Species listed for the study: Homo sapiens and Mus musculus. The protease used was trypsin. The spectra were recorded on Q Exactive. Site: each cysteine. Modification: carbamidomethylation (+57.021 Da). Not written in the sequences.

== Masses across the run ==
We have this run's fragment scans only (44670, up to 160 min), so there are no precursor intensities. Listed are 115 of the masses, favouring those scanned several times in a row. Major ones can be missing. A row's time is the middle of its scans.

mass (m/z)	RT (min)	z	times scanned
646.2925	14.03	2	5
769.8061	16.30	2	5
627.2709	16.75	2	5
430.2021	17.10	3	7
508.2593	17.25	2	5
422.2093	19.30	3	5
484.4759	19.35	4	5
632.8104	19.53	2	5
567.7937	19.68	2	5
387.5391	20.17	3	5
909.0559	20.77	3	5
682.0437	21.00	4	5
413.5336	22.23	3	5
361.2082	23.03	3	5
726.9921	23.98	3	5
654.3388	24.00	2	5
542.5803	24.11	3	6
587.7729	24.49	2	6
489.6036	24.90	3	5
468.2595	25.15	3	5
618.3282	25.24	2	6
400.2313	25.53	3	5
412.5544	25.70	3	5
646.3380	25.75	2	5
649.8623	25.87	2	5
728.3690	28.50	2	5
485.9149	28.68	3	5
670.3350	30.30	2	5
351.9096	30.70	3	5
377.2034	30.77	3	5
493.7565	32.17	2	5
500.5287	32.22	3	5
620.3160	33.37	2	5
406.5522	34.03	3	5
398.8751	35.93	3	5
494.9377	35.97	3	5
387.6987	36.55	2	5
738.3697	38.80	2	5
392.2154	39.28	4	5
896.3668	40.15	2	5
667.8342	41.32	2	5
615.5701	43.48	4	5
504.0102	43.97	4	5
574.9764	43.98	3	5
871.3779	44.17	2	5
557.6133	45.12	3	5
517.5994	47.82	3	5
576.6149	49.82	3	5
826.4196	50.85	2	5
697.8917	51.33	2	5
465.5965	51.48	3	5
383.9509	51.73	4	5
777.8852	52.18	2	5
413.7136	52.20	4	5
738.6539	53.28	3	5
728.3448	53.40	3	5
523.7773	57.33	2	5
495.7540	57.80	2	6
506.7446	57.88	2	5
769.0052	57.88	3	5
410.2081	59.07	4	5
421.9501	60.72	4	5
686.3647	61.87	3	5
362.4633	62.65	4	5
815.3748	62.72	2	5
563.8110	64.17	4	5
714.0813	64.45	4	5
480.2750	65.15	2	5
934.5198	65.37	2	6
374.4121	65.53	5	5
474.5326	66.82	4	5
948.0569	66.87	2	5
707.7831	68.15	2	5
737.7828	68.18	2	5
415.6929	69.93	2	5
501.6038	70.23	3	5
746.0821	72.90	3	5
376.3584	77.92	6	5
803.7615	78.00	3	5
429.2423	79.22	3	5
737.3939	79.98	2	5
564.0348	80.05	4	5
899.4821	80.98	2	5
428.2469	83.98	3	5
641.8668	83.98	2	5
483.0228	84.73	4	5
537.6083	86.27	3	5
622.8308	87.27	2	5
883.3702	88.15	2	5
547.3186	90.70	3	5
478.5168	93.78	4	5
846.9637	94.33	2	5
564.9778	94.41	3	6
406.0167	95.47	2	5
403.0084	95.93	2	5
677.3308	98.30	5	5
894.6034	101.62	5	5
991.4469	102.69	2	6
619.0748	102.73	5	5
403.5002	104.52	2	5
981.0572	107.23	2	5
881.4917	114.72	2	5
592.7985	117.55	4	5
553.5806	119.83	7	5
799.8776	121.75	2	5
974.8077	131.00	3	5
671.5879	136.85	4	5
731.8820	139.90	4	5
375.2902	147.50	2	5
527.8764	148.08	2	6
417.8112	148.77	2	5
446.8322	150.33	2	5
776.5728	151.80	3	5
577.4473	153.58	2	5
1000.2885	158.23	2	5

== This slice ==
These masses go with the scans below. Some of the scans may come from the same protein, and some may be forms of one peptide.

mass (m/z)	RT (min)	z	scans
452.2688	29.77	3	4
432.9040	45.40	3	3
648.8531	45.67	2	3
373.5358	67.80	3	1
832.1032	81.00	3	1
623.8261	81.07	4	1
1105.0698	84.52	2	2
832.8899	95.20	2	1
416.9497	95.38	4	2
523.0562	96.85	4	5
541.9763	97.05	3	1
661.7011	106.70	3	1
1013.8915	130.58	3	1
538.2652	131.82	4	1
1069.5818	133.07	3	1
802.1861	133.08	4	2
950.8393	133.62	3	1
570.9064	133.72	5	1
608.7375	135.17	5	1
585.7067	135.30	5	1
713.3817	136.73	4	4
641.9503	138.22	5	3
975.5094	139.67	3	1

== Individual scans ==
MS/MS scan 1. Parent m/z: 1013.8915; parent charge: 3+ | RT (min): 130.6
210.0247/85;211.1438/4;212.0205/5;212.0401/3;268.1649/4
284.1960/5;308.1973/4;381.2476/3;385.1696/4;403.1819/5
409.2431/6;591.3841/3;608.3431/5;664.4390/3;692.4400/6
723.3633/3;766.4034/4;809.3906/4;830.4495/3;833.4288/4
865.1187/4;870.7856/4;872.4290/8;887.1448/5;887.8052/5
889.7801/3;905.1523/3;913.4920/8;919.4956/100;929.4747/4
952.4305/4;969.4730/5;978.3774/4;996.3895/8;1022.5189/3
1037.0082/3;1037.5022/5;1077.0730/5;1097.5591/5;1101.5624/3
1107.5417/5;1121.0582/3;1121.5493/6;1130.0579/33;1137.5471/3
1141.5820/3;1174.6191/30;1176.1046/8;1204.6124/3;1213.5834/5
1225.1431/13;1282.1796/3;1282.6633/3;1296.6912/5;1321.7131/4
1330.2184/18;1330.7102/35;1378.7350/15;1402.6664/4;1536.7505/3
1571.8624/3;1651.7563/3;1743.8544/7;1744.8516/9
Ions assigned: 969.4730 -> y8 | 1097.5591 -> y9 +K | 1296.6912 -> y11 +AK | 1174.6191 -> y20(2+) | 1225.1431 -> y21(2+) +T | 1330.2184 -> y23(2+) +PL | 1378.7350 -> y24(2+) +P | 919.4956 -> y24(3+) | 284.1960 -> b3 +LGL | 381.2476 -> b4 +P | 591.3841 -> b6 +PL | 692.4400 -> b7 +T | 952.4305 -> y8-NH3 | 1321.7131 -> y23-NH3(2+) | 664.4390 -> a7 | 268.1649 -> internal GLP | 308.1973 -> internal LPP | 409.2431 -> internal PPLT | 1330.7102 -> y23(2+)+i
ID: LGLPPLTPEQQEALQKAKKYAMEQSIK
Certainty: good
From: Poly(U)-binding-splicing factor PUF60 (PUF60, Q9UHX1)

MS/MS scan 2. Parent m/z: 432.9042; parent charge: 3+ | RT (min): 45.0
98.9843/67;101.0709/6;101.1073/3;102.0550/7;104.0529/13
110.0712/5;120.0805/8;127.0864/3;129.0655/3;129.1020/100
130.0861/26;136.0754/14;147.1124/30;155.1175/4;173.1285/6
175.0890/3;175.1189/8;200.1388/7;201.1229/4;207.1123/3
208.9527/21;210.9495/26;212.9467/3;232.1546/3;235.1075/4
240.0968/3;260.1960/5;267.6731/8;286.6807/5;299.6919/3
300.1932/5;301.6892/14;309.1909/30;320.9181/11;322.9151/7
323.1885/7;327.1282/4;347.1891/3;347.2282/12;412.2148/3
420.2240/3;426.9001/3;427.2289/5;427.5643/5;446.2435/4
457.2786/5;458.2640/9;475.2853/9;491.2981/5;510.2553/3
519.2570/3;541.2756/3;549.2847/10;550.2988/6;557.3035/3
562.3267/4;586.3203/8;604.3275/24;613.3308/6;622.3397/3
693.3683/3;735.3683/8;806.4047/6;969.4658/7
Ions assigned: 147.1124 -> y1 +K | 260.1960 -> y2 +I | 347.2282 -> y3 +S | 475.2853 -> y4 +Q | 604.3275 -> y5 +E | 735.3683 -> y6 +M | 806.4047 -> y7 +A | 969.4658 -> y8 +Y | 549.2847 -> y9(2+) +K | 613.3308 -> y10(2+) +K | 200.1388 -> b2 +AK | 491.2981 -> b4 +KY | 562.3267 -> b5 +A | 693.3683 -> b6 +M | 347.1891 -> b6(2+) | 519.2570 -> b9(2+) +EQS | 129.1020 -> y1-H2O | 130.0861 -> y1-NH3 | 457.2786 -> y4-H2O | 458.2640 -> y4-NH3 | 586.3203 -> y5-H2O | 510.2553 -> b9-H2O(2+) | 426.9001 -> p-H2O(3+) | 427.2289 -> p-NH3(3+) | 101.0709 -> Imm-Q | 101.1073 -> Imm-K | 102.0550 -> Imm-E | 104.0529 -> Imm-M | 136.0754 -> Imm-Y | 427.5643 -> p-NH3(3+)+i
ID: AKKYAMEQSIK
Certainty: firm
From: Poly(U)-binding-splicing factor PUF60 (PUF60, Q9UHX1)

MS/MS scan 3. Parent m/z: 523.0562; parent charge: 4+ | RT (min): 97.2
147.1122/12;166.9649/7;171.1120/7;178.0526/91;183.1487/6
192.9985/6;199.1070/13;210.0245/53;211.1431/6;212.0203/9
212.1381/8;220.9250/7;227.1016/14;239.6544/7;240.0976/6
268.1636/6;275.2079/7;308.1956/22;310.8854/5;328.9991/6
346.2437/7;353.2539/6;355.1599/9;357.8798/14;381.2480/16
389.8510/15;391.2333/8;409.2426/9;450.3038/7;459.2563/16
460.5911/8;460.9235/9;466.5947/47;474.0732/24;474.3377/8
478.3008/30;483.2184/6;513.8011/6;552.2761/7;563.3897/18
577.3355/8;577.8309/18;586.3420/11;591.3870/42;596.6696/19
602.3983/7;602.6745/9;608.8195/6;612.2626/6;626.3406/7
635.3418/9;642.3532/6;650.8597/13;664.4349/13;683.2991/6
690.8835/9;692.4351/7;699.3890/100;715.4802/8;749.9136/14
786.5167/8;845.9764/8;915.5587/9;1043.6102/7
Against scan 1, this peptide measures about 950.46 Da lighter. Recurring here: scan 1's b4, b6 and b7. Shifted by that mass, divided by the ion's charge: that scan's y11 to 346.2437 (y3 here), y20(2+) to 699.3890 (y12(2+) here), y21(2+) to 749.9136 (y13(2+) here), y24(3+) to 602.6745 (y16(3+) here).
Ions assigned: 147.1122 -> y1 +K | 275.2079 -> y2 +K | 346.2437 -> y3 +A | 474.3377 -> y4 +K | 602.3983 -> y5 +Q | 715.4802 -> y6 +L | 786.5167 -> y7 +A | 915.5587 -> y8 +E | 1043.6102 -> y9 +Q | 586.3420 -> y10(2+) +Q | 391.2333 -> y10(3+) | 650.8597 -> y11(2+) +E | 699.3890 -> y12(2+) +P | 466.5947 -> y12(3+) | 749.9136 -> y13(2+) +T | 602.6745 -> y16(3+) +PPL | 171.1120 -> b2 +LG | 381.2480 -> b4 +LP | 478.3008 -> b5 +P | 591.3870 -> b6 +L | 692.4351 -> b7 +T | 513.8011 -> y9-NH3(2+) | 577.3355 -> y10-H2O(2+) | 577.8309 -> y10-NH3(2+) | 642.3532 -> y11-NH3(2+) | 845.9764 -> y15-H2O(2+) | 353.2539 -> a4 | 450.3038 -> a5 | 563.3897 -> a6 | 664.4349 -> a7 | 183.1487 -> internal LP-CO | 199.1070 -> internal TP | 211.1431 -> internal LP | 227.1016 -> internal PE | 268.1636 -> internal GLP | 308.1956 -> internal LPP | 355.1599 -> internal PEQ | 409.2426 -> internal PPLT | 483.2184 -> internal PEQQ | 612.2626 -> internal PEQQE | 635.3418 -> internal PPLTPE | 683.2991 -> internal PEQQEA
ID: LGLPPLTPEQQEALQKAKK
Certainty: firm
From: Poly(U)-binding-splicing factor PUF60 (PUF60, Q9UHX1)

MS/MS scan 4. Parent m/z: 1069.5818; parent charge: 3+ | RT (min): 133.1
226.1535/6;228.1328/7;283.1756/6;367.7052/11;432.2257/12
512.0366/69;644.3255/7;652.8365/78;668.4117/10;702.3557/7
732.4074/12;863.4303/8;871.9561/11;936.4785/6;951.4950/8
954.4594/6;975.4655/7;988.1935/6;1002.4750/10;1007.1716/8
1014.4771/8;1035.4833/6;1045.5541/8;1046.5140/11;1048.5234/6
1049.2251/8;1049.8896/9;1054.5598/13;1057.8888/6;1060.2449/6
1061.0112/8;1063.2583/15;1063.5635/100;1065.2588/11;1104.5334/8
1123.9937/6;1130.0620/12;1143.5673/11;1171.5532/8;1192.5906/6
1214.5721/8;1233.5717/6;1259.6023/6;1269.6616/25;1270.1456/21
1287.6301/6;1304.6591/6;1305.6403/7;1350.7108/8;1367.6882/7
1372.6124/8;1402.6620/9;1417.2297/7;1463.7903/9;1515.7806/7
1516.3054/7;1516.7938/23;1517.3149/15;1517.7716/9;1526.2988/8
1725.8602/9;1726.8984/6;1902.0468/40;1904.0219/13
Ions assigned: 367.7052 -> y6(2+) | 432.2257 -> y7(2+) +E | 1304.6591 -> y11 | 652.8365 -> y11(2+) | 871.9561 -> y15(2+) | 1269.6616 -> y23(2+) | 228.1328 -> b2 +NI | 668.4117 -> b6 | 1463.7903 -> b14 | 732.4074 -> b14(2+) | 1902.0468 -> b18 | 1516.3054 -> b28(2+) | 975.4655 -> y8-NH3 | 1046.5140 -> y9-NH3 | 1287.6301 -> y11-NH3 | 644.3255 -> y11-NH3(2+) | 1402.6620 -> y12-NH3 | 1725.8602 -> y15-NH3 | 1367.6882 -> y25-NH3(2+) | 1417.2297 -> y26-NH3(2+) | 1063.5635 -> p-NH3(3+)
ID: NIKVGRPSNIGQAQPIIDQLAEEARAFNR picked at isotope +1
Certainty: good
From: Poly(U)-binding-splicing factor PUF60 (PUF60, Q9UHX1)

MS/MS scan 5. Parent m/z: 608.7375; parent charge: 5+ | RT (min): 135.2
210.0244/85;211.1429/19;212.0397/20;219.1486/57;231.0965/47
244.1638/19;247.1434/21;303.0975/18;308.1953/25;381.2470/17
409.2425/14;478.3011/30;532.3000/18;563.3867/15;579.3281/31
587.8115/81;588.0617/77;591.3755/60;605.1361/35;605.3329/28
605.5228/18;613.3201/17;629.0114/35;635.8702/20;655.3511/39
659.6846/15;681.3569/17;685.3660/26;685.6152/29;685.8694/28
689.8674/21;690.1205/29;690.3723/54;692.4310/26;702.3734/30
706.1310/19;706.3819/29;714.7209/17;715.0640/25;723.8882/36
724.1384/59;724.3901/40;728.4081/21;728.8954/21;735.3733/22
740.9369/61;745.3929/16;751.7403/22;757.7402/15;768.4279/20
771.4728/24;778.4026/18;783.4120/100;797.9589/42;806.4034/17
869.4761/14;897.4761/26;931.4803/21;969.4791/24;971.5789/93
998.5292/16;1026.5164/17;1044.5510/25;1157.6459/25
The same neutral mass as scan 1, at another charge, but 5 min later. Shared peaks include scan 1's b4, b6, b7 and y8.
Ions assigned: 735.3733 -> y6 | 806.4034 -> y7 +A | 969.4791 -> y8 +Y | 783.4120 -> y20(3+) | 381.2470 -> b4 | 478.3011 -> b5 +P | 591.3755 -> b6 +L | 692.4310 -> b7 +T | 771.4728 -> b8-H2O | 563.3867 -> a6 | 605.1361 -> p-H2O(5+) | 605.3329 -> p-NH3(5+) | 308.1953 -> internal LPP | 409.2425 -> internal PPLT
ID: LGLPPLTPEQQEALQKAKKYAMEQSIK
Certainty: good
From: Poly(U)-binding-splicing factor PUF60 (PUF60, Q9UHX1)

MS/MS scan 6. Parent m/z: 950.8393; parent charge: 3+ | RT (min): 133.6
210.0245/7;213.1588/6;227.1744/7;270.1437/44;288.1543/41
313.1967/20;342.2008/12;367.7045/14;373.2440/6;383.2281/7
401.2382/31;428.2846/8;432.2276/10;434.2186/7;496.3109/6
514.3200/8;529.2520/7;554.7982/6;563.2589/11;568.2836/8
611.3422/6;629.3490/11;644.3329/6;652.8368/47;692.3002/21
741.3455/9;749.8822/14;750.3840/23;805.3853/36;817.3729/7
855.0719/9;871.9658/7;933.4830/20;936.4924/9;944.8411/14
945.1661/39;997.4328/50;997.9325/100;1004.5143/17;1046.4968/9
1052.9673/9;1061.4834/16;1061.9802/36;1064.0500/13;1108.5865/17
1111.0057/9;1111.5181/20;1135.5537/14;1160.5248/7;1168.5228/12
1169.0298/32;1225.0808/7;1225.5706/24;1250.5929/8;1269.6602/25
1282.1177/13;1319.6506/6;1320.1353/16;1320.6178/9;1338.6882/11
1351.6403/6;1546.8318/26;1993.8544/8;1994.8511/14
Ions assigned: 367.7045 -> y6(2+) | 432.2276 -> y7(2+) +E | 652.8368 -> y11(2+) | 871.9658 -> y15(2+) | 1064.0500 -> y19(2+) | 1269.6602 -> y23(2+) | 313.1967 -> b3 +VGR | 1108.5865 -> b11 | 554.7982 -> b11(2+) | 1546.8318 -> b15 | 1338.6882 -> b25(2+) | 1046.4968 -> y9-NH3 | 644.3329 -> y11-NH3(2+) | 944.8411 -> p-H2O(3+) | 945.1661 -> p-NH3(3+) | 342.2008 -> internal IID
ID: VGRPSNIGQAQPIIDQLAEEARAFNR
Certainty: good
From: Poly(U)-binding-splicing factor PUF60 (PUF60, Q9UHX1)

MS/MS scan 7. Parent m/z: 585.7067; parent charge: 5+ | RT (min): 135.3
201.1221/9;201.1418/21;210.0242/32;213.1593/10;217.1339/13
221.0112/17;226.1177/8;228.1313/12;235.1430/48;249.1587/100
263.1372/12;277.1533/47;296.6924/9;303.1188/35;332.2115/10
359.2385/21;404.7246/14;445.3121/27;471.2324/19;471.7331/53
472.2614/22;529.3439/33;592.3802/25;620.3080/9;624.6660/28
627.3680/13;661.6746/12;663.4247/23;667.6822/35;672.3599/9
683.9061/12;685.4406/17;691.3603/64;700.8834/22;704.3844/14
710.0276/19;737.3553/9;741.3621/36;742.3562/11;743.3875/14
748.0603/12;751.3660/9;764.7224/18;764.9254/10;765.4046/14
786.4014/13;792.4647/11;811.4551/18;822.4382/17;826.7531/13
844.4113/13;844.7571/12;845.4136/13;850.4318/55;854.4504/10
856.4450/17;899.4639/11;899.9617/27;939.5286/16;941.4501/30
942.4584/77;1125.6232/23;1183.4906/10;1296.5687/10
Ions assigned: 445.3121 -> y4 | 592.3802 -> y5 +F | 296.6924 -> y5(2+) | 663.4247 -> y6 +A | 332.2115 -> y6(2+) | 792.4647 -> y7 +E | 939.5286 -> y8 +F | 1125.6232 -> y10 +SV | 627.3680 -> y11(2+) +K | 683.9061 -> y12(2+) +I | 856.4450 -> y15(2+) +DDD | 899.9617 -> y16(2+) +S | 764.7224 -> y20(3+) | 826.7531 -> y22(3+) +SV | 850.4318 -> y23(3+) +A | 277.1533 -> b2 +IY | 249.1587 -> a2
ID: IYVASVHQDLSDDDIKSVFEAFGKIK
Certainty: firm
From: Poly(U)-binding-splicing factor PUF60 (PUF60, Q9UHX1)

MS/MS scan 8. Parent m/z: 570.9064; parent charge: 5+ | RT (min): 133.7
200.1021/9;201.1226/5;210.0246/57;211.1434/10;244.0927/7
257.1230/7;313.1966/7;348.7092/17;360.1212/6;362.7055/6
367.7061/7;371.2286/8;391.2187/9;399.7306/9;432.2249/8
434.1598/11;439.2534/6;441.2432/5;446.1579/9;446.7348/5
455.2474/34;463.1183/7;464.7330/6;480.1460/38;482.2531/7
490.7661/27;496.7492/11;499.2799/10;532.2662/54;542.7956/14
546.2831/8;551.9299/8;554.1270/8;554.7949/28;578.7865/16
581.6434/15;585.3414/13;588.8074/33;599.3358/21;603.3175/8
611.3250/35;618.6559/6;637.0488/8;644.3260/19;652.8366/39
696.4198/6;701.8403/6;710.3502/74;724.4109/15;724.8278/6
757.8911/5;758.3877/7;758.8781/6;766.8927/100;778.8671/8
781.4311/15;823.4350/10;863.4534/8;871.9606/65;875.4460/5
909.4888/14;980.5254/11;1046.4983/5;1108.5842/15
The same neutral mass as scan 6, in a different charge state and at about the same time. The peaks in common include scan 6's b3, b11, b11(2+), y6(2+), y7(2+), y11(2+) and y15(2+).
Ions assigned: 367.7061 -> y6(2+) | 863.4534 -> y7 +E | 432.2249 -> y7(2+) | 496.7492 -> y8(2+) +E | 532.2662 -> y9(2+) +A | 588.8074 -> y10(2+) +L | 652.8366 -> y11(2+) +Q | 710.3502 -> y12(2+) +D | 766.8927 -> y13(2+) +I | 823.4350 -> y14(2+) +I | 871.9606 -> y15(2+) +P | 581.6434 -> y15(3+) | 313.1966 -> b3 +VGR | 611.3250 -> b6 +PSN | 724.4109 -> b7 +I | 362.7055 -> b7(2+) | 781.4311 -> b8 +G | 391.2187 -> b8(2+) | 909.4888 -> b9 +Q | 455.2474 -> b9(2+) | 980.5254 -> b10 +A | 490.7661 -> b10(2+) | 1108.5842 -> b11 +Q | 554.7949 -> b11(2+) | 603.3175 -> b12(2+) +P | 1046.4983 -> y9-NH3 | 644.3260 -> y11-NH3(2+) | 701.8403 -> y12-NH3(2+) | 757.8911 -> y13-H2O(2+) | 446.7348 -> b9-NH3(2+) | 482.2531 -> b10-NH3(2+) | 546.2831 -> b11-NH3(2+) | 200.1021 -> internal QA | 211.1434 -> internal PI | 244.0927 -> internal DQ | 257.1230 -> internal GQA | 439.2534 -> internal PIID | 758.3877 -> y13-H2O(2+)+i
ID: VGRPSNIGQAQPIIDQLAEEARAFNR
Certainty: firm
From: Poly(U)-binding-splicing factor PUF60 (PUF60, Q9UHX1)

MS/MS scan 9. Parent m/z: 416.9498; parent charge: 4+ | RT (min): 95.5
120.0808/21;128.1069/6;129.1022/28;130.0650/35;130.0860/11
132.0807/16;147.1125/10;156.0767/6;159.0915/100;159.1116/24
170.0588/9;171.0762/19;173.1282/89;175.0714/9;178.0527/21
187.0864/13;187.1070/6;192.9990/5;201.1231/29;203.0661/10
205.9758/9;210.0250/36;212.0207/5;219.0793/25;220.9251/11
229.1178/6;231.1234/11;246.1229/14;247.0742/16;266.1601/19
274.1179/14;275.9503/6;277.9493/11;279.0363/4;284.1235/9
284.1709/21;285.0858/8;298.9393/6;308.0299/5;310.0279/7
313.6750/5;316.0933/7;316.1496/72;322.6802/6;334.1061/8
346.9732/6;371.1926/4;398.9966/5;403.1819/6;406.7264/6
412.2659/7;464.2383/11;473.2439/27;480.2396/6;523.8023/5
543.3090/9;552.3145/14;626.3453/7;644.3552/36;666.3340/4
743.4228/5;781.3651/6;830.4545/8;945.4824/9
Ions assigned: 147.1125 -> y1 +K | 284.1709 -> y2 +H | 412.2659 -> y3 +K | 543.3090 -> y4 +M | 644.3552 -> y5 +T | 322.6802 -> y5(2+) | 743.4228 -> y6 +V | 830.4545 -> y7 +S | 945.4824 -> y8 +D | 473.2439 -> y8(2+) | 201.1231 -> b2 +SI | 316.1496 -> b3 +D | 129.1022 -> y1-H2O | 130.0860 -> y1-NH3 | 266.1601 -> y2-H2O | 626.3453 -> y5-H2O | 313.6750 -> y5-H2O(2+) | 406.7264 -> y7-H2O(2+) | 464.2383 -> y8-H2O(2+) | 173.1282 -> a2 | 159.1116 -> internal SV-CO | 175.0714 -> internal DS-CO | 187.1070 -> internal SV | 203.0661 -> internal DS | 219.0793 -> internal MS | 229.1178 -> internal ID | 246.1229 -> internal SW-CO | 247.0742 -> internal DM | 274.1179 -> internal SW | 316.0933 -> internal DMS-H2O | 334.1061 -> internal DMS | 403.1819 -> internal DSVT | 159.0915 -> Imm-W
ID: SIDMSWDSVTMKHK
Certainty: firm
From: Poly(U)-binding-splicing factor PUF60 (PUF60, Q9UHX1)

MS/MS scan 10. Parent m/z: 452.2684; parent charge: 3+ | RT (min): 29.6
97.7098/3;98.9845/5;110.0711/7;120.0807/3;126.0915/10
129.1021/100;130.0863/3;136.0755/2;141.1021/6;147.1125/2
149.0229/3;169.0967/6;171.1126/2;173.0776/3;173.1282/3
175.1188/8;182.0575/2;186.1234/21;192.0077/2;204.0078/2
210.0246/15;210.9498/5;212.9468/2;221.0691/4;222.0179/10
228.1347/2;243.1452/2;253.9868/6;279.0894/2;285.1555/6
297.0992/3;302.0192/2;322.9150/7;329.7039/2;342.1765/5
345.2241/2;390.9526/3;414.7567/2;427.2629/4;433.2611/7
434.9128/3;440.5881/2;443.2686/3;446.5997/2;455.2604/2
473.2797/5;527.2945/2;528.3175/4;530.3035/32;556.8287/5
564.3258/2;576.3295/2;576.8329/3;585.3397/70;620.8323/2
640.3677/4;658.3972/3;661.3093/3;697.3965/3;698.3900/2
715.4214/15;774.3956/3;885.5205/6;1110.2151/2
Ions assigned: none made
ID: none found

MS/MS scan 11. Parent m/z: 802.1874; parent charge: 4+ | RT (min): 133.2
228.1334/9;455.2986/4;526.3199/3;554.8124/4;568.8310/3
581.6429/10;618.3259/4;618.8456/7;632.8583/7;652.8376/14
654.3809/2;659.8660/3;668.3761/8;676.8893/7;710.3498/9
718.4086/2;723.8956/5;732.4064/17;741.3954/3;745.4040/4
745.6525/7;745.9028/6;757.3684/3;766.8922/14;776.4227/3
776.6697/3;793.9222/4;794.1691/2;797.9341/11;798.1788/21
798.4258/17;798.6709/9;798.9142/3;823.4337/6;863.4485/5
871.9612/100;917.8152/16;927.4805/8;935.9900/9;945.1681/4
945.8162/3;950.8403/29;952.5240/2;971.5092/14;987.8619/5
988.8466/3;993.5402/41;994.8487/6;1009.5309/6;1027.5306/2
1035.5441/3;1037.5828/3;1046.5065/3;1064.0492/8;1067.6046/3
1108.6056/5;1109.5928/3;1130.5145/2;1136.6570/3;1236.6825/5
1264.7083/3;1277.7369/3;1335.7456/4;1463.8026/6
Relative to scan 6, this peptide measures about 355.22 Da heavier. The peaks in common include scan 6's y11(2+), y15(2+) and y19(2+). Moved by the same mass, divided by the ion's charge: that scan's b11 to 1463.8026 (b14 here), b11(2+) to 732.4064 (b14(2+) here).
Ions assigned: 863.4485 -> y7 | 652.8376 -> y11(2+) | 710.3498 -> y12(2+) +D | 766.8922 -> y13(2+) +I | 823.4337 -> y14(2+) +I | 871.9612 -> y15(2+) +P | 581.6429 -> y15(3+) | 935.9900 -> y16(2+) +Q | 971.5092 -> y17(2+) +A | 1035.5441 -> y18(2+) +Q | 1064.0492 -> y19(2+) +G | 917.8152 -> y25(3+) | 950.8403 -> y26(3+) +V | 993.5402 -> y27(3+) +K | 745.4040 -> y27(4+) | 228.1334 -> b2 +NI | 455.2986 -> b4 +KV | 1136.6570 -> b11 | 568.8310 -> b11(2+) | 1264.7083 -> b12 +Q | 632.8583 -> b12(2+) | 1335.7456 -> b13 +A | 668.3761 -> b13(2+) | 1463.8026 -> b14 +Q | 732.4064 -> b14(2+) | 1046.5065 -> y9-NH3 | 927.4805 -> y16-NH3(2+) | 659.8660 -> b13-NH3(2+) | 723.8956 -> b14-NH3(2+) | 797.9341 -> p-NH3(4+) | 745.6525 -> y27(4+)+i | 745.9028 -> y27(4+)+2i | 798.1788 -> p-NH3(4+)+i | 798.4258 -> p-NH3(4+)+2i | 798.6709 -> p-NH3(4+)+3i
ID: NIKVGRPSNIGQAQPIIDQLAEEARAFNR
Certainty: firm
From: Poly(U)-binding-splicing factor PUF60 (PUF60, Q9UHX1)

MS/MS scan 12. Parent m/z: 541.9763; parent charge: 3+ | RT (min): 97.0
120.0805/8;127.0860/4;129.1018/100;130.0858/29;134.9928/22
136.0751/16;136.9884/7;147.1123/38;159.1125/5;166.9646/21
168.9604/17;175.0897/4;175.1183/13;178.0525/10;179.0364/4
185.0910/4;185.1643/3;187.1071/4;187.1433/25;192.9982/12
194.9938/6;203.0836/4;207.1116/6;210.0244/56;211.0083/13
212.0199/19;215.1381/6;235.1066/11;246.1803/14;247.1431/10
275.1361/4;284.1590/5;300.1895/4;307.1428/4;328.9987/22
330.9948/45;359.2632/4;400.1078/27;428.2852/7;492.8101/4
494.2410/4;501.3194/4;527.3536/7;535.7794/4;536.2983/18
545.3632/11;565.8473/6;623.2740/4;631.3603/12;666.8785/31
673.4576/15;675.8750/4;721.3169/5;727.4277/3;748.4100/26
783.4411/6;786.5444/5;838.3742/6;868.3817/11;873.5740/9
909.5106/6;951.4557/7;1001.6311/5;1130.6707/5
Ions assigned: 147.1123 -> y1 +K | 246.1803 -> y2 +V | 359.2632 -> y3 +L | 545.3632 -> y5 +SV | 673.4576 -> y6 +K | 786.5444 -> y7 +I | 873.5740 -> y8 +S | 1001.6311 -> y9 +Q | 501.3194 -> y9(2+) | 1130.6707 -> y10 +E | 631.3603 -> y11(2+) +M | 666.8785 -> y12(2+) +A | 748.4100 -> y13(2+) +Y | 494.2410 -> b4 | 838.3742 -> b7 +EQS | 951.4557 -> b8 +I | 129.1018 -> y1-H2O | 130.0858 -> y1-NH3 | 527.3536 -> y5-H2O | 428.2852 -> y8-H2O(2+) | 492.8101 -> y9-NH3(2+) | 275.1361 -> b2-NH3 | 536.2983 -> p-NH3(3+) | 300.1895 -> internal SVL | 136.0751 -> Imm-Y
ID: KYAMEQSIKSVLVK
Certainty: firm
From: Poly(U)-binding-splicing factor PUF60 (PUF60, Q9UHX1)

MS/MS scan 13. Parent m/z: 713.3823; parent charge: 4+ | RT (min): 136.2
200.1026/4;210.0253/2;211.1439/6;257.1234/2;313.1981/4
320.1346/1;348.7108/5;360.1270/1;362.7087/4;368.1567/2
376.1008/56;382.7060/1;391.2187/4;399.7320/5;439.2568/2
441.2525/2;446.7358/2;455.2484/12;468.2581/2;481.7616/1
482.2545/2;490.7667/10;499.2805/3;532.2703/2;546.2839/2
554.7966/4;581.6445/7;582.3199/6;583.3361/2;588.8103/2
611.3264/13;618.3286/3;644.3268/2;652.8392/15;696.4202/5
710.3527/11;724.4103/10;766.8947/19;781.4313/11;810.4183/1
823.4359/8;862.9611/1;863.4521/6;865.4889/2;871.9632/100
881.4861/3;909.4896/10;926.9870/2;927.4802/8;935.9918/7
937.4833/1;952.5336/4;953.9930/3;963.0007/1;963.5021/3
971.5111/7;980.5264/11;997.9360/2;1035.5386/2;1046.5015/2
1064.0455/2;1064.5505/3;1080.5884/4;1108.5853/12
Same neutral mass as scan 6, in a different charge state, but 3 min later. Shared peaks include that scan's b3, b11, b11(2+), y11(2+), y15(2+) and y19(2+).
Ions assigned: 863.4521 -> y7 | 532.2703 -> y9(2+) +AE | 588.8103 -> y10(2+) +L | 652.8392 -> y11(2+) +Q | 710.3527 -> y12(2+) +D | 766.8947 -> y13(2+) +I | 823.4359 -> y14(2+) +I | 871.9632 -> y15(2+) +P | 581.6445 -> y15(3+) | 935.9918 -> y16(2+) +Q | 971.5111 -> y17(2+) +A | 1035.5386 -> y18(2+) +Q | 1064.0455 -> y19(2+) +G | 313.1981 -> b3 +VGR | 611.3264 -> b6 +PSN | 724.4103 -> b7 +I | 362.7087 -> b7(2+) | 781.4313 -> b8 +G | 391.2187 -> b8(2+) | 909.4896 -> b9 +Q | 455.2484 -> b9(2+) | 980.5264 -> b10 +A | 490.7667 -> b10(2+) | 1108.5853 -> b11 +Q | 554.7966 -> b11(2+) | 1046.5015 -> y9-NH3 | 644.3268 -> y11-NH3(2+) | 862.9611 -> y15-H2O(2+) | 926.9870 -> y16-H2O(2+) | 927.4802 -> y16-NH3(2+) | 963.0007 -> y17-NH3(2+) | 382.7060 -> b8-NH3(2+) | 446.7358 -> b9-NH3(2+) | 963.5021 -> b10-NH3 | 481.7616 -> b10-H2O(2+) | 482.2545 -> b10-NH3(2+) | 546.2839 -> b11-NH3(2+) | 696.4202 -> a7 | 952.5336 -> a10 | 1080.5884 -> a11 | 200.1026 -> internal QA | 211.1439 -> internal PI | 257.1234 -> internal GQA | 439.2568 -> internal PIID | 1064.5505 -> y19(2+)+i
ID: VGRPSNIGQAQPIIDQLAEEARAFNR
Certainty: firm
From: Poly(U)-binding-splicing factor PUF60 (PUF60, Q9UHX1)

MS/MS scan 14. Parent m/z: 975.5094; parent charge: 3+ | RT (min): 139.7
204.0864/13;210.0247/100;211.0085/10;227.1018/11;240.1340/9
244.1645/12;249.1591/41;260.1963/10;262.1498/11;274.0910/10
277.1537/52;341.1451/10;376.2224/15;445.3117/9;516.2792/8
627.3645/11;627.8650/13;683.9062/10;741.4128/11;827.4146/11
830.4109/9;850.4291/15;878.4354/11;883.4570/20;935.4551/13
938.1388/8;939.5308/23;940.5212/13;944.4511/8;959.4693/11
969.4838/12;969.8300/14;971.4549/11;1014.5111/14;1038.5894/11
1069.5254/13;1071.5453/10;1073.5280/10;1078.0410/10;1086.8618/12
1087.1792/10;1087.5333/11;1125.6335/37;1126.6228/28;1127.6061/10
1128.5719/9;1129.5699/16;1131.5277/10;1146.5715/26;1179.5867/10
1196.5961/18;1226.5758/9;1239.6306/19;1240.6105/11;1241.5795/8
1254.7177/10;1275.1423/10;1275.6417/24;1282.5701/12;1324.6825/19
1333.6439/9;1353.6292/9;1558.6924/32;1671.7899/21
Same neutral mass as scan 7, in a different charge state, but 4 min later. Shared peaks include scan 7's b2, y4, y8, y10, y11(2+), y12(2+) and y23(3+).
Ions assigned: 260.1963 -> y2 +IK | 445.3117 -> y4 +GK | 939.5308 -> y8 | 1038.5894 -> y9 +V | 1125.6335 -> y10 +S | 627.3645 -> y11(2+) +K | 683.9062 -> y12(2+) +I | 741.4128 -> y13(2+) +D | 1078.0410 -> y19(2+) | 1146.5715 -> y20(2+) +H | 1239.6306 -> y22(2+) +SV | 1275.1423 -> y23(2+) +A | 850.4291 -> y23(3+) | 1324.6825 -> y24(2+) +V | 883.4570 -> y24(3+) | 277.1537 -> b2 +IY | 376.2224 -> b3 +V | 1558.6924 -> b14 | 1671.7899 -> b15 +I | 1131.5277 -> b20(2+) | 1240.6105 -> b22(2+) +AF | 1069.5254 -> y19-NH3(2+) | 516.2792 -> b5-H2O | 1196.5961 -> b11-NH3 | 935.4551 -> b17-NH3(2+) | 249.1591 -> a2 | 969.4838 -> p-H2O(3+) | 969.8300 -> p-NH3(3+) | 627.8650 -> y11(2+)+i | 1275.6417 -> y23(2+)+i
ID: IYVASVHQDLSDDDIKSVFEAFGKIK
Certainty: firm
From: Poly(U)-binding-splicing factor PUF60 (PUF60, Q9UHX1)

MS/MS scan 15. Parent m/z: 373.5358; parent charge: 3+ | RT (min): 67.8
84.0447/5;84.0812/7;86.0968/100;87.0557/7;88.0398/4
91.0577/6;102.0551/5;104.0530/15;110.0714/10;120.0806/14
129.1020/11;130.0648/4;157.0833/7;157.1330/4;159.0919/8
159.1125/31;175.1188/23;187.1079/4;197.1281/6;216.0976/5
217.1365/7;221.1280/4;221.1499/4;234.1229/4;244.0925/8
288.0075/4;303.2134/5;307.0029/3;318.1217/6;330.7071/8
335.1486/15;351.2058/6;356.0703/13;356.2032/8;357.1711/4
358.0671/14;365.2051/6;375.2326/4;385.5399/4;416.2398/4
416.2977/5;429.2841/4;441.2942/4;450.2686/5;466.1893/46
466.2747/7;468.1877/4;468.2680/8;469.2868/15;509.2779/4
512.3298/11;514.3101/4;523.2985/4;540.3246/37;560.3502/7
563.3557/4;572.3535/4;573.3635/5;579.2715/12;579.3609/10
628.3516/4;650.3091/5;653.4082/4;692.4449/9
Ions assigned: 175.1188 -> y1 +R | 335.1486 -> y2 +C | 466.1893 -> y3 +M | 579.2715 -> y4 +I | 650.3091 -> y5 +A | 356.2032 -> b3 +QRA | 469.2868 -> b4 +L | 540.3246 -> b5 +A | 653.4082 -> b6 +I | 318.1217 -> y2-NH3 | 523.2985 -> b5-NH3 | 441.2942 -> a4 | 512.3298 -> a5 | 84.0447 -> Imm-Q-NH3 | 86.0968 -> Imm-L/I | 104.0530 -> Imm-M
ID: QRALAIMCR
Certainty: firm
From: Poly(U)-binding-splicing factor PUF60 (PUF60, Q9UHX1)

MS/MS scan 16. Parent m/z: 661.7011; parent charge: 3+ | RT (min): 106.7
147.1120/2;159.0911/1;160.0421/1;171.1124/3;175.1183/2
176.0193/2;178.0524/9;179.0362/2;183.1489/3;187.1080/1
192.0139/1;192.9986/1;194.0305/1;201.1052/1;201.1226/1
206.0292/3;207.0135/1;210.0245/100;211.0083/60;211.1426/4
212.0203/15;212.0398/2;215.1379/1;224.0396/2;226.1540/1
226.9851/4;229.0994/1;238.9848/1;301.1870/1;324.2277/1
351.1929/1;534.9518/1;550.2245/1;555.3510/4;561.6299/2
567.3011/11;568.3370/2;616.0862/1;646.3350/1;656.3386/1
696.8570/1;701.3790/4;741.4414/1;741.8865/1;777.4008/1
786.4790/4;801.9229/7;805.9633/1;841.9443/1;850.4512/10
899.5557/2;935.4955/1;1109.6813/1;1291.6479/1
Ions assigned: 147.1120 -> y1 +K | 1291.6479 -> y11 | 646.3350 -> y11(2+) | 696.8570 -> y12(2+) +T | 801.9229 -> y14(2+) +PL | 850.4512 -> y15(2+) +P | 567.3011 -> y15(3+) | 935.4955 -> y17(2+) +GL | 171.1124 -> b2 +LG | 201.1226 -> y2-NH3 | 841.9443 -> y15-NH3(2+)
ID: LGLPPLTPEQQEALQKAK with a sodium ion in place of a proton (+21.982 Da); the site is not settled
Certainty: tentative
From: Poly(U)-binding-splicing factor PUF60 (PUF60, Q9UHX1), if the peptide is right

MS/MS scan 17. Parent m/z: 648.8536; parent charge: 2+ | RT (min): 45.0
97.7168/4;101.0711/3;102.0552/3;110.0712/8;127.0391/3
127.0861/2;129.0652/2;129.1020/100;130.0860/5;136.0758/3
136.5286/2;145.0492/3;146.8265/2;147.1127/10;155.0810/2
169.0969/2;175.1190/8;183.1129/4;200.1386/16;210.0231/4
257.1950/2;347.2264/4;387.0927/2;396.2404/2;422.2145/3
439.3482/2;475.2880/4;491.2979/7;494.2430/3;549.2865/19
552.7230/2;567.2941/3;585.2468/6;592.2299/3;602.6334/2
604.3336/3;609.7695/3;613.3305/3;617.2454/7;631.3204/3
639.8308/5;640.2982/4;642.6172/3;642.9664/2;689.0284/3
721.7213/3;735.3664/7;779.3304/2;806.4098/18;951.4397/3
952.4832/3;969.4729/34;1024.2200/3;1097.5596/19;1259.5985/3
Same neutral mass as scan 2, in a different charge state and at about the same time. Shared peaks include that scan's y3, y4, y5, y6, y7, y8, y9(2+) and y10(2+).
Ions assigned: 147.1127 -> y1 +K | 347.2264 -> y3 +SI | 475.2880 -> y4 +Q | 604.3336 -> y5 +E | 735.3664 -> y6 +M | 806.4098 -> y7 +A | 969.4729 -> y8 +Y | 1097.5596 -> y9 +K | 549.2865 -> y9(2+) | 613.3305 -> y10(2+) +K | 200.1386 -> b2 +AK | 491.2979 -> b4 +KY | 129.1020 -> y1-H2O | 130.0860 -> y1-NH3 | 183.1129 -> b2-NH3 | 567.2941 -> b10-NH3(2+) | 257.1950 -> internal KK | 494.2430 -> internal KYAM | 101.0711 -> Imm-Q | 102.0552 -> Imm-E | 136.0758 -> Imm-Y
ID: AKKYAMEQSIK
Certainty: firm
From: Poly(U)-binding-splicing factor PUF60 (PUF60, Q9UHX1)

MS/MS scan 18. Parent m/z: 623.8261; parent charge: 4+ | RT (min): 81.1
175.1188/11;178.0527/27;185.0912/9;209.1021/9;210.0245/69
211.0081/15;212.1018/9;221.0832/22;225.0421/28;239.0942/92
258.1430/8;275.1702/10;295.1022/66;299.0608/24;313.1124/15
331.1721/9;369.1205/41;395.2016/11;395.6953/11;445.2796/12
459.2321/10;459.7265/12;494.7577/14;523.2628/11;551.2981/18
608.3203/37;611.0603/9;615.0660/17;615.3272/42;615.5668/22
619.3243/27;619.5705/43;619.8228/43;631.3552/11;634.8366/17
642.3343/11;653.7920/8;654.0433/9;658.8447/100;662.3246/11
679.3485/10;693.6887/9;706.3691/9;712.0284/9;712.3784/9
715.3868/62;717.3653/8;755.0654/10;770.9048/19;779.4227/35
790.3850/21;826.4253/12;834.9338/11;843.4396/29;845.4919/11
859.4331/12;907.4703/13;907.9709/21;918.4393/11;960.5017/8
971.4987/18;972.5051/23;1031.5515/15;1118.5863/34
Ions assigned: 175.1188 -> y1 +R | 494.7577 -> y8(2+) | 608.3203 -> y10(2+) +NL | 658.8447 -> y11(2+) +T | 715.3868 -> y12(2+) +L | 779.4227 -> y13(2+) +Q | 843.4396 -> y14(2+) +Q | 907.4703 -> y15(2+) +Q | 971.4987 -> y16(2+) +Q | 693.6887 -> y17(3+) +H | 717.3653 -> y18(3+) +A | 755.0654 -> y19(3+) +I | 551.2981 -> b5 | 679.3485 -> b6 +Q | 712.3784 -> y6-NH3 | 770.9048 -> y13-NH3(2+) | 834.9338 -> y14-NH3(2+) | 212.1018 -> b2-H2O | 662.3246 -> b6-NH3 | 331.1721 -> b6-H2O(2+) | 790.3850 -> b7-NH3 | 395.2016 -> b7-H2O(2+) | 395.6953 -> b7-NH3(2+) | 918.4393 -> b8-NH3 | 459.2321 -> b8-H2O(2+) | 459.7265 -> b8-NH3(2+) | 523.2628 -> b9-H2O(2+) | 619.3243 -> p-H2O(4+) | 619.5705 -> p-NH3(4+) | 209.1021 -> internal AH | 619.8228 -> p-NH3(4+)+i | 907.9709 -> y15(2+)+i
ID: QTIAHQQQQLTNLQMAAQRQR
Certainty: firm
From: a variant or close relative of Poly(U)-binding-splicing factor PUF60 (PUF60, Q9UHX1)

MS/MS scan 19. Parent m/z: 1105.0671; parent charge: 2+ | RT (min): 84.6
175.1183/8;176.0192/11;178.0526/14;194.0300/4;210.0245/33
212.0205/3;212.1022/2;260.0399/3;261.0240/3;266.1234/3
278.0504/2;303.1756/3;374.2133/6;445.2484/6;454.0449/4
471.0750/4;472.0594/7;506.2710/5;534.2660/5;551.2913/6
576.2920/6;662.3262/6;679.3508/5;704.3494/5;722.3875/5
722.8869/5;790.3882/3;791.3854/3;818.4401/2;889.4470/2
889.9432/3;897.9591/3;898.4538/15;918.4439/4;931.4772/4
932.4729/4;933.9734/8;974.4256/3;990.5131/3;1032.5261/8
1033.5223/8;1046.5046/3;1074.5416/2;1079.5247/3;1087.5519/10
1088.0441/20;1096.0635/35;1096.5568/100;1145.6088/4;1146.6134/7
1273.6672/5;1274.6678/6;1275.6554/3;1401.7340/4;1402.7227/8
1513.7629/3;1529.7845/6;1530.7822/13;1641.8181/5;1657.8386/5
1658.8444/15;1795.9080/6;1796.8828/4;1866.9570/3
Ions assigned: 175.1183 -> y1 +R | 303.1756 -> y2 +Q | 374.2133 -> y3 +A | 445.2484 -> y4 +A | 576.2920 -> y5 +M | 704.3494 -> y6 +Q | 931.4772 -> y8 +NL | 1032.5261 -> y9 +T | 1145.6088 -> y10 +L | 1273.6672 -> y11 +Q | 1401.7340 -> y12 +Q | 1529.7845 -> y13 +Q | 1657.8386 -> y14 +Q | 897.9591 -> y15(2+) +H | 551.2913 -> b5 | 679.3508 -> b6 +Q | 889.4470 -> y15-NH3(2+) | 212.1022 -> b2-H2O | 534.2660 -> b5-NH3 | 662.3262 -> b6-NH3 | 790.3882 -> b7-NH3 | 918.4439 -> b8-NH3 | 1046.5046 -> b9-NH3 | 1096.0635 -> p-NH3(2+) | 791.3854 -> b7-NH3+i | 889.9432 -> y15-NH3(2+)+i | 898.4538 -> y15(2+)+i | 932.4729 -> y8+i | 1033.5223 -> y9+i | 1096.5568 -> p-NH3(2+)+i | 1146.6134 -> y10+i | 1274.6678 -> y11+i | 1530.7822 -> y13+i | 1658.8444 -> y14+i
ID: QTIAHQQQQLTNLQMAAQR picked at isotope +1
Certainty: tentative
Lower-ranked matches: QTIAHQQ(deam)QQLTNLQMAAQR (speculative); QTIAHQQQ(deam)QLTNLQMAAQR (speculative)
From: a variant or close relative of Poly(U)-binding-splicing factor PUF60 (PUF60, Q9UHX1)

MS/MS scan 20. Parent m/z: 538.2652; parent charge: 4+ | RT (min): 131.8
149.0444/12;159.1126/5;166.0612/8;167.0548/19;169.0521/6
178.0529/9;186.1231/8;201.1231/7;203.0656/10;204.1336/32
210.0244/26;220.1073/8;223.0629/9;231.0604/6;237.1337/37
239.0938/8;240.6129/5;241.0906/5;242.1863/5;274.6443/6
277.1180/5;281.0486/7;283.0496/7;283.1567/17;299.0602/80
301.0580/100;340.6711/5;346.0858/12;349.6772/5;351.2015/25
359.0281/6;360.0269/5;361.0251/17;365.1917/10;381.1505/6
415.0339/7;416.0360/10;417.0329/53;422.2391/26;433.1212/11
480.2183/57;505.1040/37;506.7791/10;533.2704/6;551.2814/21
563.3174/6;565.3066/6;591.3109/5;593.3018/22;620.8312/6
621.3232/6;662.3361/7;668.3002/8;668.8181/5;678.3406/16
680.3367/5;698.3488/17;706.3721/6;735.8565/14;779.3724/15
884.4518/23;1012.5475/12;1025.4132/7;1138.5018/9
Ions assigned: 204.1336 -> y2 +GK | 351.2015 -> y3 +F | 422.2391 -> y4 +A | 551.2814 -> y5 +E | 698.3488 -> y6 +F | 349.6772 -> y6(2+) | 884.4518 -> y8 +SV | 1012.5475 -> y9 +K | 506.7791 -> y9(2+) | 563.3174 -> y10(2+) +I | 620.8312 -> y11(2+) +D | 678.3406 -> y12(2+) +D | 735.8565 -> y13(2+) +D | 779.3724 -> y14(2+) +S | 237.1337 -> b2 +VH | 365.1917 -> b3 +Q | 480.2183 -> b4 +D | 240.6129 -> b4(2+) | 593.3018 -> b5 +L | 680.3367 -> b6 +S | 340.6711 -> b6(2+) | 1025.4132 -> b9 +DDD | 1138.5018 -> b10 +I | 186.1231 -> y2-H2O | 533.2704 -> y5-H2O | 565.3066 -> a5 | 201.1231 -> internal LS | 203.0656 -> internal SD | 231.0604 -> internal DD | 242.1863 -> internal IK | 277.1180 -> internal FE | 346.0858 -> internal DDD | 381.1505 -> internal HQD | 433.1212 -> internal SDDD
ID: VHQDLSDDDIKSVFEAFGK
Certainty: firm
From: Poly(U)-binding-splicing factor PUF60 (PUF60, Q9UHX1)

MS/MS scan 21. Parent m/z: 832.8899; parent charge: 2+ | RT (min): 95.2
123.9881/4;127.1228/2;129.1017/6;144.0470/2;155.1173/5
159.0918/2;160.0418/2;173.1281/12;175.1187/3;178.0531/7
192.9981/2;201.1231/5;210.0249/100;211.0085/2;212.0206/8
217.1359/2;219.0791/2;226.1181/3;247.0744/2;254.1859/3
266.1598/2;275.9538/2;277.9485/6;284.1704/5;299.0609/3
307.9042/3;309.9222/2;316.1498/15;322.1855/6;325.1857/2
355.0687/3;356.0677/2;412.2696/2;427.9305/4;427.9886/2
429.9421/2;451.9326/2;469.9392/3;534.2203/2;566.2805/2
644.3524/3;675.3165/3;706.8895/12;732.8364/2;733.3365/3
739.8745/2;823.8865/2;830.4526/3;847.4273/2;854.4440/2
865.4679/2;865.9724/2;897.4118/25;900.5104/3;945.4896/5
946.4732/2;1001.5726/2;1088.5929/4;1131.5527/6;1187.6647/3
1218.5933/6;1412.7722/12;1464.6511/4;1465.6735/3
Same neutral mass as scan 9, at another charge and at about the same time. Recurring here: that scan's b2, b3, y2, y3, y5, y7 and y8.
Ions assigned: 284.1704 -> y2 +HK | 412.2696 -> y3 +K | 644.3524 -> y5 +TM | 830.4526 -> y7 +SV | 945.4896 -> y8 +D | 1131.5527 -> y9 +W | 566.2805 -> y9(2+) | 1218.5933 -> y10 +S | 675.3165 -> y11(2+) +M | 1464.6511 -> y12 +D | 732.8364 -> y12(2+) | 201.1231 -> b2 +SI | 316.1498 -> b3 +D | 534.2203 -> b5 +MS | 129.1017 -> y1-H2O | 266.1598 -> y2-H2O | 173.1281 -> a2 | 823.8865 -> p-H2O(2+) | 159.0918 -> Imm-W | 733.3365 -> y12(2+)+i
ID: SIDMSWDSVTMKHK
Certainty: firm
From: Poly(U)-binding-splicing factor PUF60 (PUF60, Q9UHX1)

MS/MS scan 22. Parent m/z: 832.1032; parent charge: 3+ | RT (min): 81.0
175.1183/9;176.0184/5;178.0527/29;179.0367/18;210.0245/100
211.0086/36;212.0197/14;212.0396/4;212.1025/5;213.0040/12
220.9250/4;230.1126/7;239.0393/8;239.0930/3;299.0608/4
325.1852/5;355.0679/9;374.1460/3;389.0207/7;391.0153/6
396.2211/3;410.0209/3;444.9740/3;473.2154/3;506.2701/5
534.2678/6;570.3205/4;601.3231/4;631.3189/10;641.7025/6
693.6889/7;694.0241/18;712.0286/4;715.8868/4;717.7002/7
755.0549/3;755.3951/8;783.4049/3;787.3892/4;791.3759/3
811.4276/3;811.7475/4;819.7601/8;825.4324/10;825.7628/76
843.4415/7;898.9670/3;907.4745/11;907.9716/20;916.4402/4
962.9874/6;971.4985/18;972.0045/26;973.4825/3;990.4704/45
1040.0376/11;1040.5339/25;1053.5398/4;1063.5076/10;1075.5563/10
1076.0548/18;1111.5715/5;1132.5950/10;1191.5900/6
Ions assigned: 175.1183 -> y1 +R | 843.4415 -> y14(2+) | 907.4745 -> y15(2+) +Q | 971.4985 -> y16(2+) +Q | 1040.0376 -> y17(2+) +H | 1075.5563 -> y18(2+) +A | 230.1126 -> b2 +QT | 1063.5076 -> b9 | 898.9670 -> y15-NH3(2+) | 962.9874 -> y16-NH3(2+) | 212.1025 -> b2-H2O | 325.1852 -> b3-H2O | 396.2211 -> b4-H2O | 534.2678 -> b5-NH3 | 825.4324 -> p-H2O(3+) | 825.7628 -> p-NH3(3+) | 907.9716 -> y15(2+)+i | 972.0045 -> y16(2+)+i | 1040.5339 -> y17(2+)+i | 1076.0548 -> y18(2+)+i
ID: QTIAHQQQQLTNLQMAAQRQR picked at isotope +2
Certainty: good
From: a variant or close relative of Poly(U)-binding-splicing factor PUF60 (PUF60, Q9UHX1)

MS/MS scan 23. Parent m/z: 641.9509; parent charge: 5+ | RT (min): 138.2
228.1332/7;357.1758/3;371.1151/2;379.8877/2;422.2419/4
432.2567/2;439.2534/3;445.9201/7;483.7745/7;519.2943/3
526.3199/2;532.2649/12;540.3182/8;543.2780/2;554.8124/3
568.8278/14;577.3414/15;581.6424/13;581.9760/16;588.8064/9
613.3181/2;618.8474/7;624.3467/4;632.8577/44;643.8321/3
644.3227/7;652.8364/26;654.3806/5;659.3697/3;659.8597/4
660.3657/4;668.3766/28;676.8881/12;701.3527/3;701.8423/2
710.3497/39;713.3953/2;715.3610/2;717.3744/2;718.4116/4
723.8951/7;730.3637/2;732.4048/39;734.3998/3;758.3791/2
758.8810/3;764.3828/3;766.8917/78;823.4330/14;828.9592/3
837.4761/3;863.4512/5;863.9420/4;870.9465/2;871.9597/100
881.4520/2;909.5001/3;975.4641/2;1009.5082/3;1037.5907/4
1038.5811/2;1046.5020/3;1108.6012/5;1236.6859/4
Same neutral mass as scan 11, in a different charge state, but 5 min later. Shared peaks include that scan's b14(2+), y7, y11(2+), y12(2+), y13(2+), y14(2+), y15(2+) and y15(3+).
Ions assigned: 734.3998 -> y6 | 863.4512 -> y7 +E | 532.2649 -> y9(2+) +AE | 588.8064 -> y10(2+) +L | 652.8364 -> y11(2+) +Q | 710.3497 -> y12(2+) +D | 766.8917 -> y13(2+) +I | 823.4330 -> y14(2+) +I | 871.9597 -> y15(2+) +P | 581.6424 -> y15(3+) | 228.1332 -> b2 +NI | 483.7745 -> b9(2+) | 540.3182 -> b10(2+) +I | 568.8278 -> b11(2+) +G | 632.8577 -> b12(2+) +Q | 422.2419 -> b12(3+) | 668.3766 -> b13(2+) +A | 445.9201 -> b13(3+) | 732.4048 -> b14(2+) +Q | 837.4761 -> b16(2+) +PI | 717.3744 -> y6-NH3 | 975.4641 -> y8-NH3 | 1046.5020 -> y9-NH3 | 643.8321 -> y11-H2O(2+) | 644.3227 -> y11-NH3(2+) | 701.8423 -> y12-NH3(2+) | 758.3791 -> y13-NH3(2+) | 624.3467 -> b12-NH3(2+) | 659.3697 -> b13-H2O(2+) | 659.8597 -> b13-NH3(2+) | 723.8951 -> b14-NH3(2+) | 828.9592 -> b16-NH3(2+) | 357.1758 -> internal IDQ | 439.2534 -> internal PIID | 581.9760 -> y15(3+)+i | 660.3657 -> b13-NH3(2+)+i | 758.8810 -> y13-NH3(2+)+i
ID: NIKVGRPSNIGQAQPIIDQLAEEARAFNR
Certainty: firm
From: Poly(U)-binding-splicing factor PUF60 (PUF60, Q9UHX1)

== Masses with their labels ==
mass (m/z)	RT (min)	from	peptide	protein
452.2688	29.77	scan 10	unknown	-
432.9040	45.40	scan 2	AKKYAMEQSIK	PUF60
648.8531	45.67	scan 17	AKKYAMEQSIK	PUF60
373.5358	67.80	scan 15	QRALAIMCR	PUF60
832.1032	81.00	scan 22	QTIAHQQQQLTNLQMAAQRQR picked at isotope +2	a variant or close relative of PUF60
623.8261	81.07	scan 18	QTIAHQQQQLTNLQMAAQRQR	a variant or close relative of PUF60
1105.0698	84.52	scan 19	QTIAHQQQQLTNLQMAAQR picked at isotope +1 (modification uncertain)	a variant or close relative of PUF60
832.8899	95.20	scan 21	SIDMSWDSVTMKHK	PUF60
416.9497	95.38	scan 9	SIDMSWDSVTMKHK	PUF60
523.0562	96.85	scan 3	LGLPPLTPEQQEALQKAKK	PUF60
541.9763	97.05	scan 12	KYAMEQSIKSVLVK	PUF60
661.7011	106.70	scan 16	LGLPPLTPEQQEALQKAK plus a sodium ion in place of a proton (+21.982 Da), site not determined (only a guess)	PUF60, if the peptide is right
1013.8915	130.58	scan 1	LGLPPLTPEQQEALQKAKKYAMEQSIK	PUF60
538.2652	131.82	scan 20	VHQDLSDDDIKSVFEAFGK	PUF60
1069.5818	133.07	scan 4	NIKVGRPSNIGQAQPIIDQLAEEARAFNR picked at isotope +1	PUF60
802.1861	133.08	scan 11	NIKVGRPSNIGQAQPIIDQLAEEARAFNR	PUF60
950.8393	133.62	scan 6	VGRPSNIGQAQPIIDQLAEEARAFNR	PUF60
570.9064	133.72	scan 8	VGRPSNIGQAQPIIDQLAEEARAFNR	PUF60
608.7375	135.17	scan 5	LGLPPLTPEQQEALQKAKKYAMEQSIK	PUF60
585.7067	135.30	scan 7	IYVASVHQDLSDDDIKSVFEAFGKIK	PUF60
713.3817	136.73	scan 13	VGRPSNIGQAQPIIDQLAEEARAFNR	PUF60
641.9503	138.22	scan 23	NIKVGRPSNIGQAQPIIDQLAEEARAFNR	PUF60
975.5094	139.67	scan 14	IYVASVHQDLSDDDIKSVFEAFGKIK	PUF60

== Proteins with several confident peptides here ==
- Scans 1, 2, 3, 4, 5, 6, 7, 8, 9, 11, 12, 13, 14, 15, 17, 18, 19, 20, 21, 22 and 23: 12 peptides of Poly(U)-binding-splicing factor PUF60 (PUF60, Q9UHX1) or of its close relatives. Scan 16 may belong here too.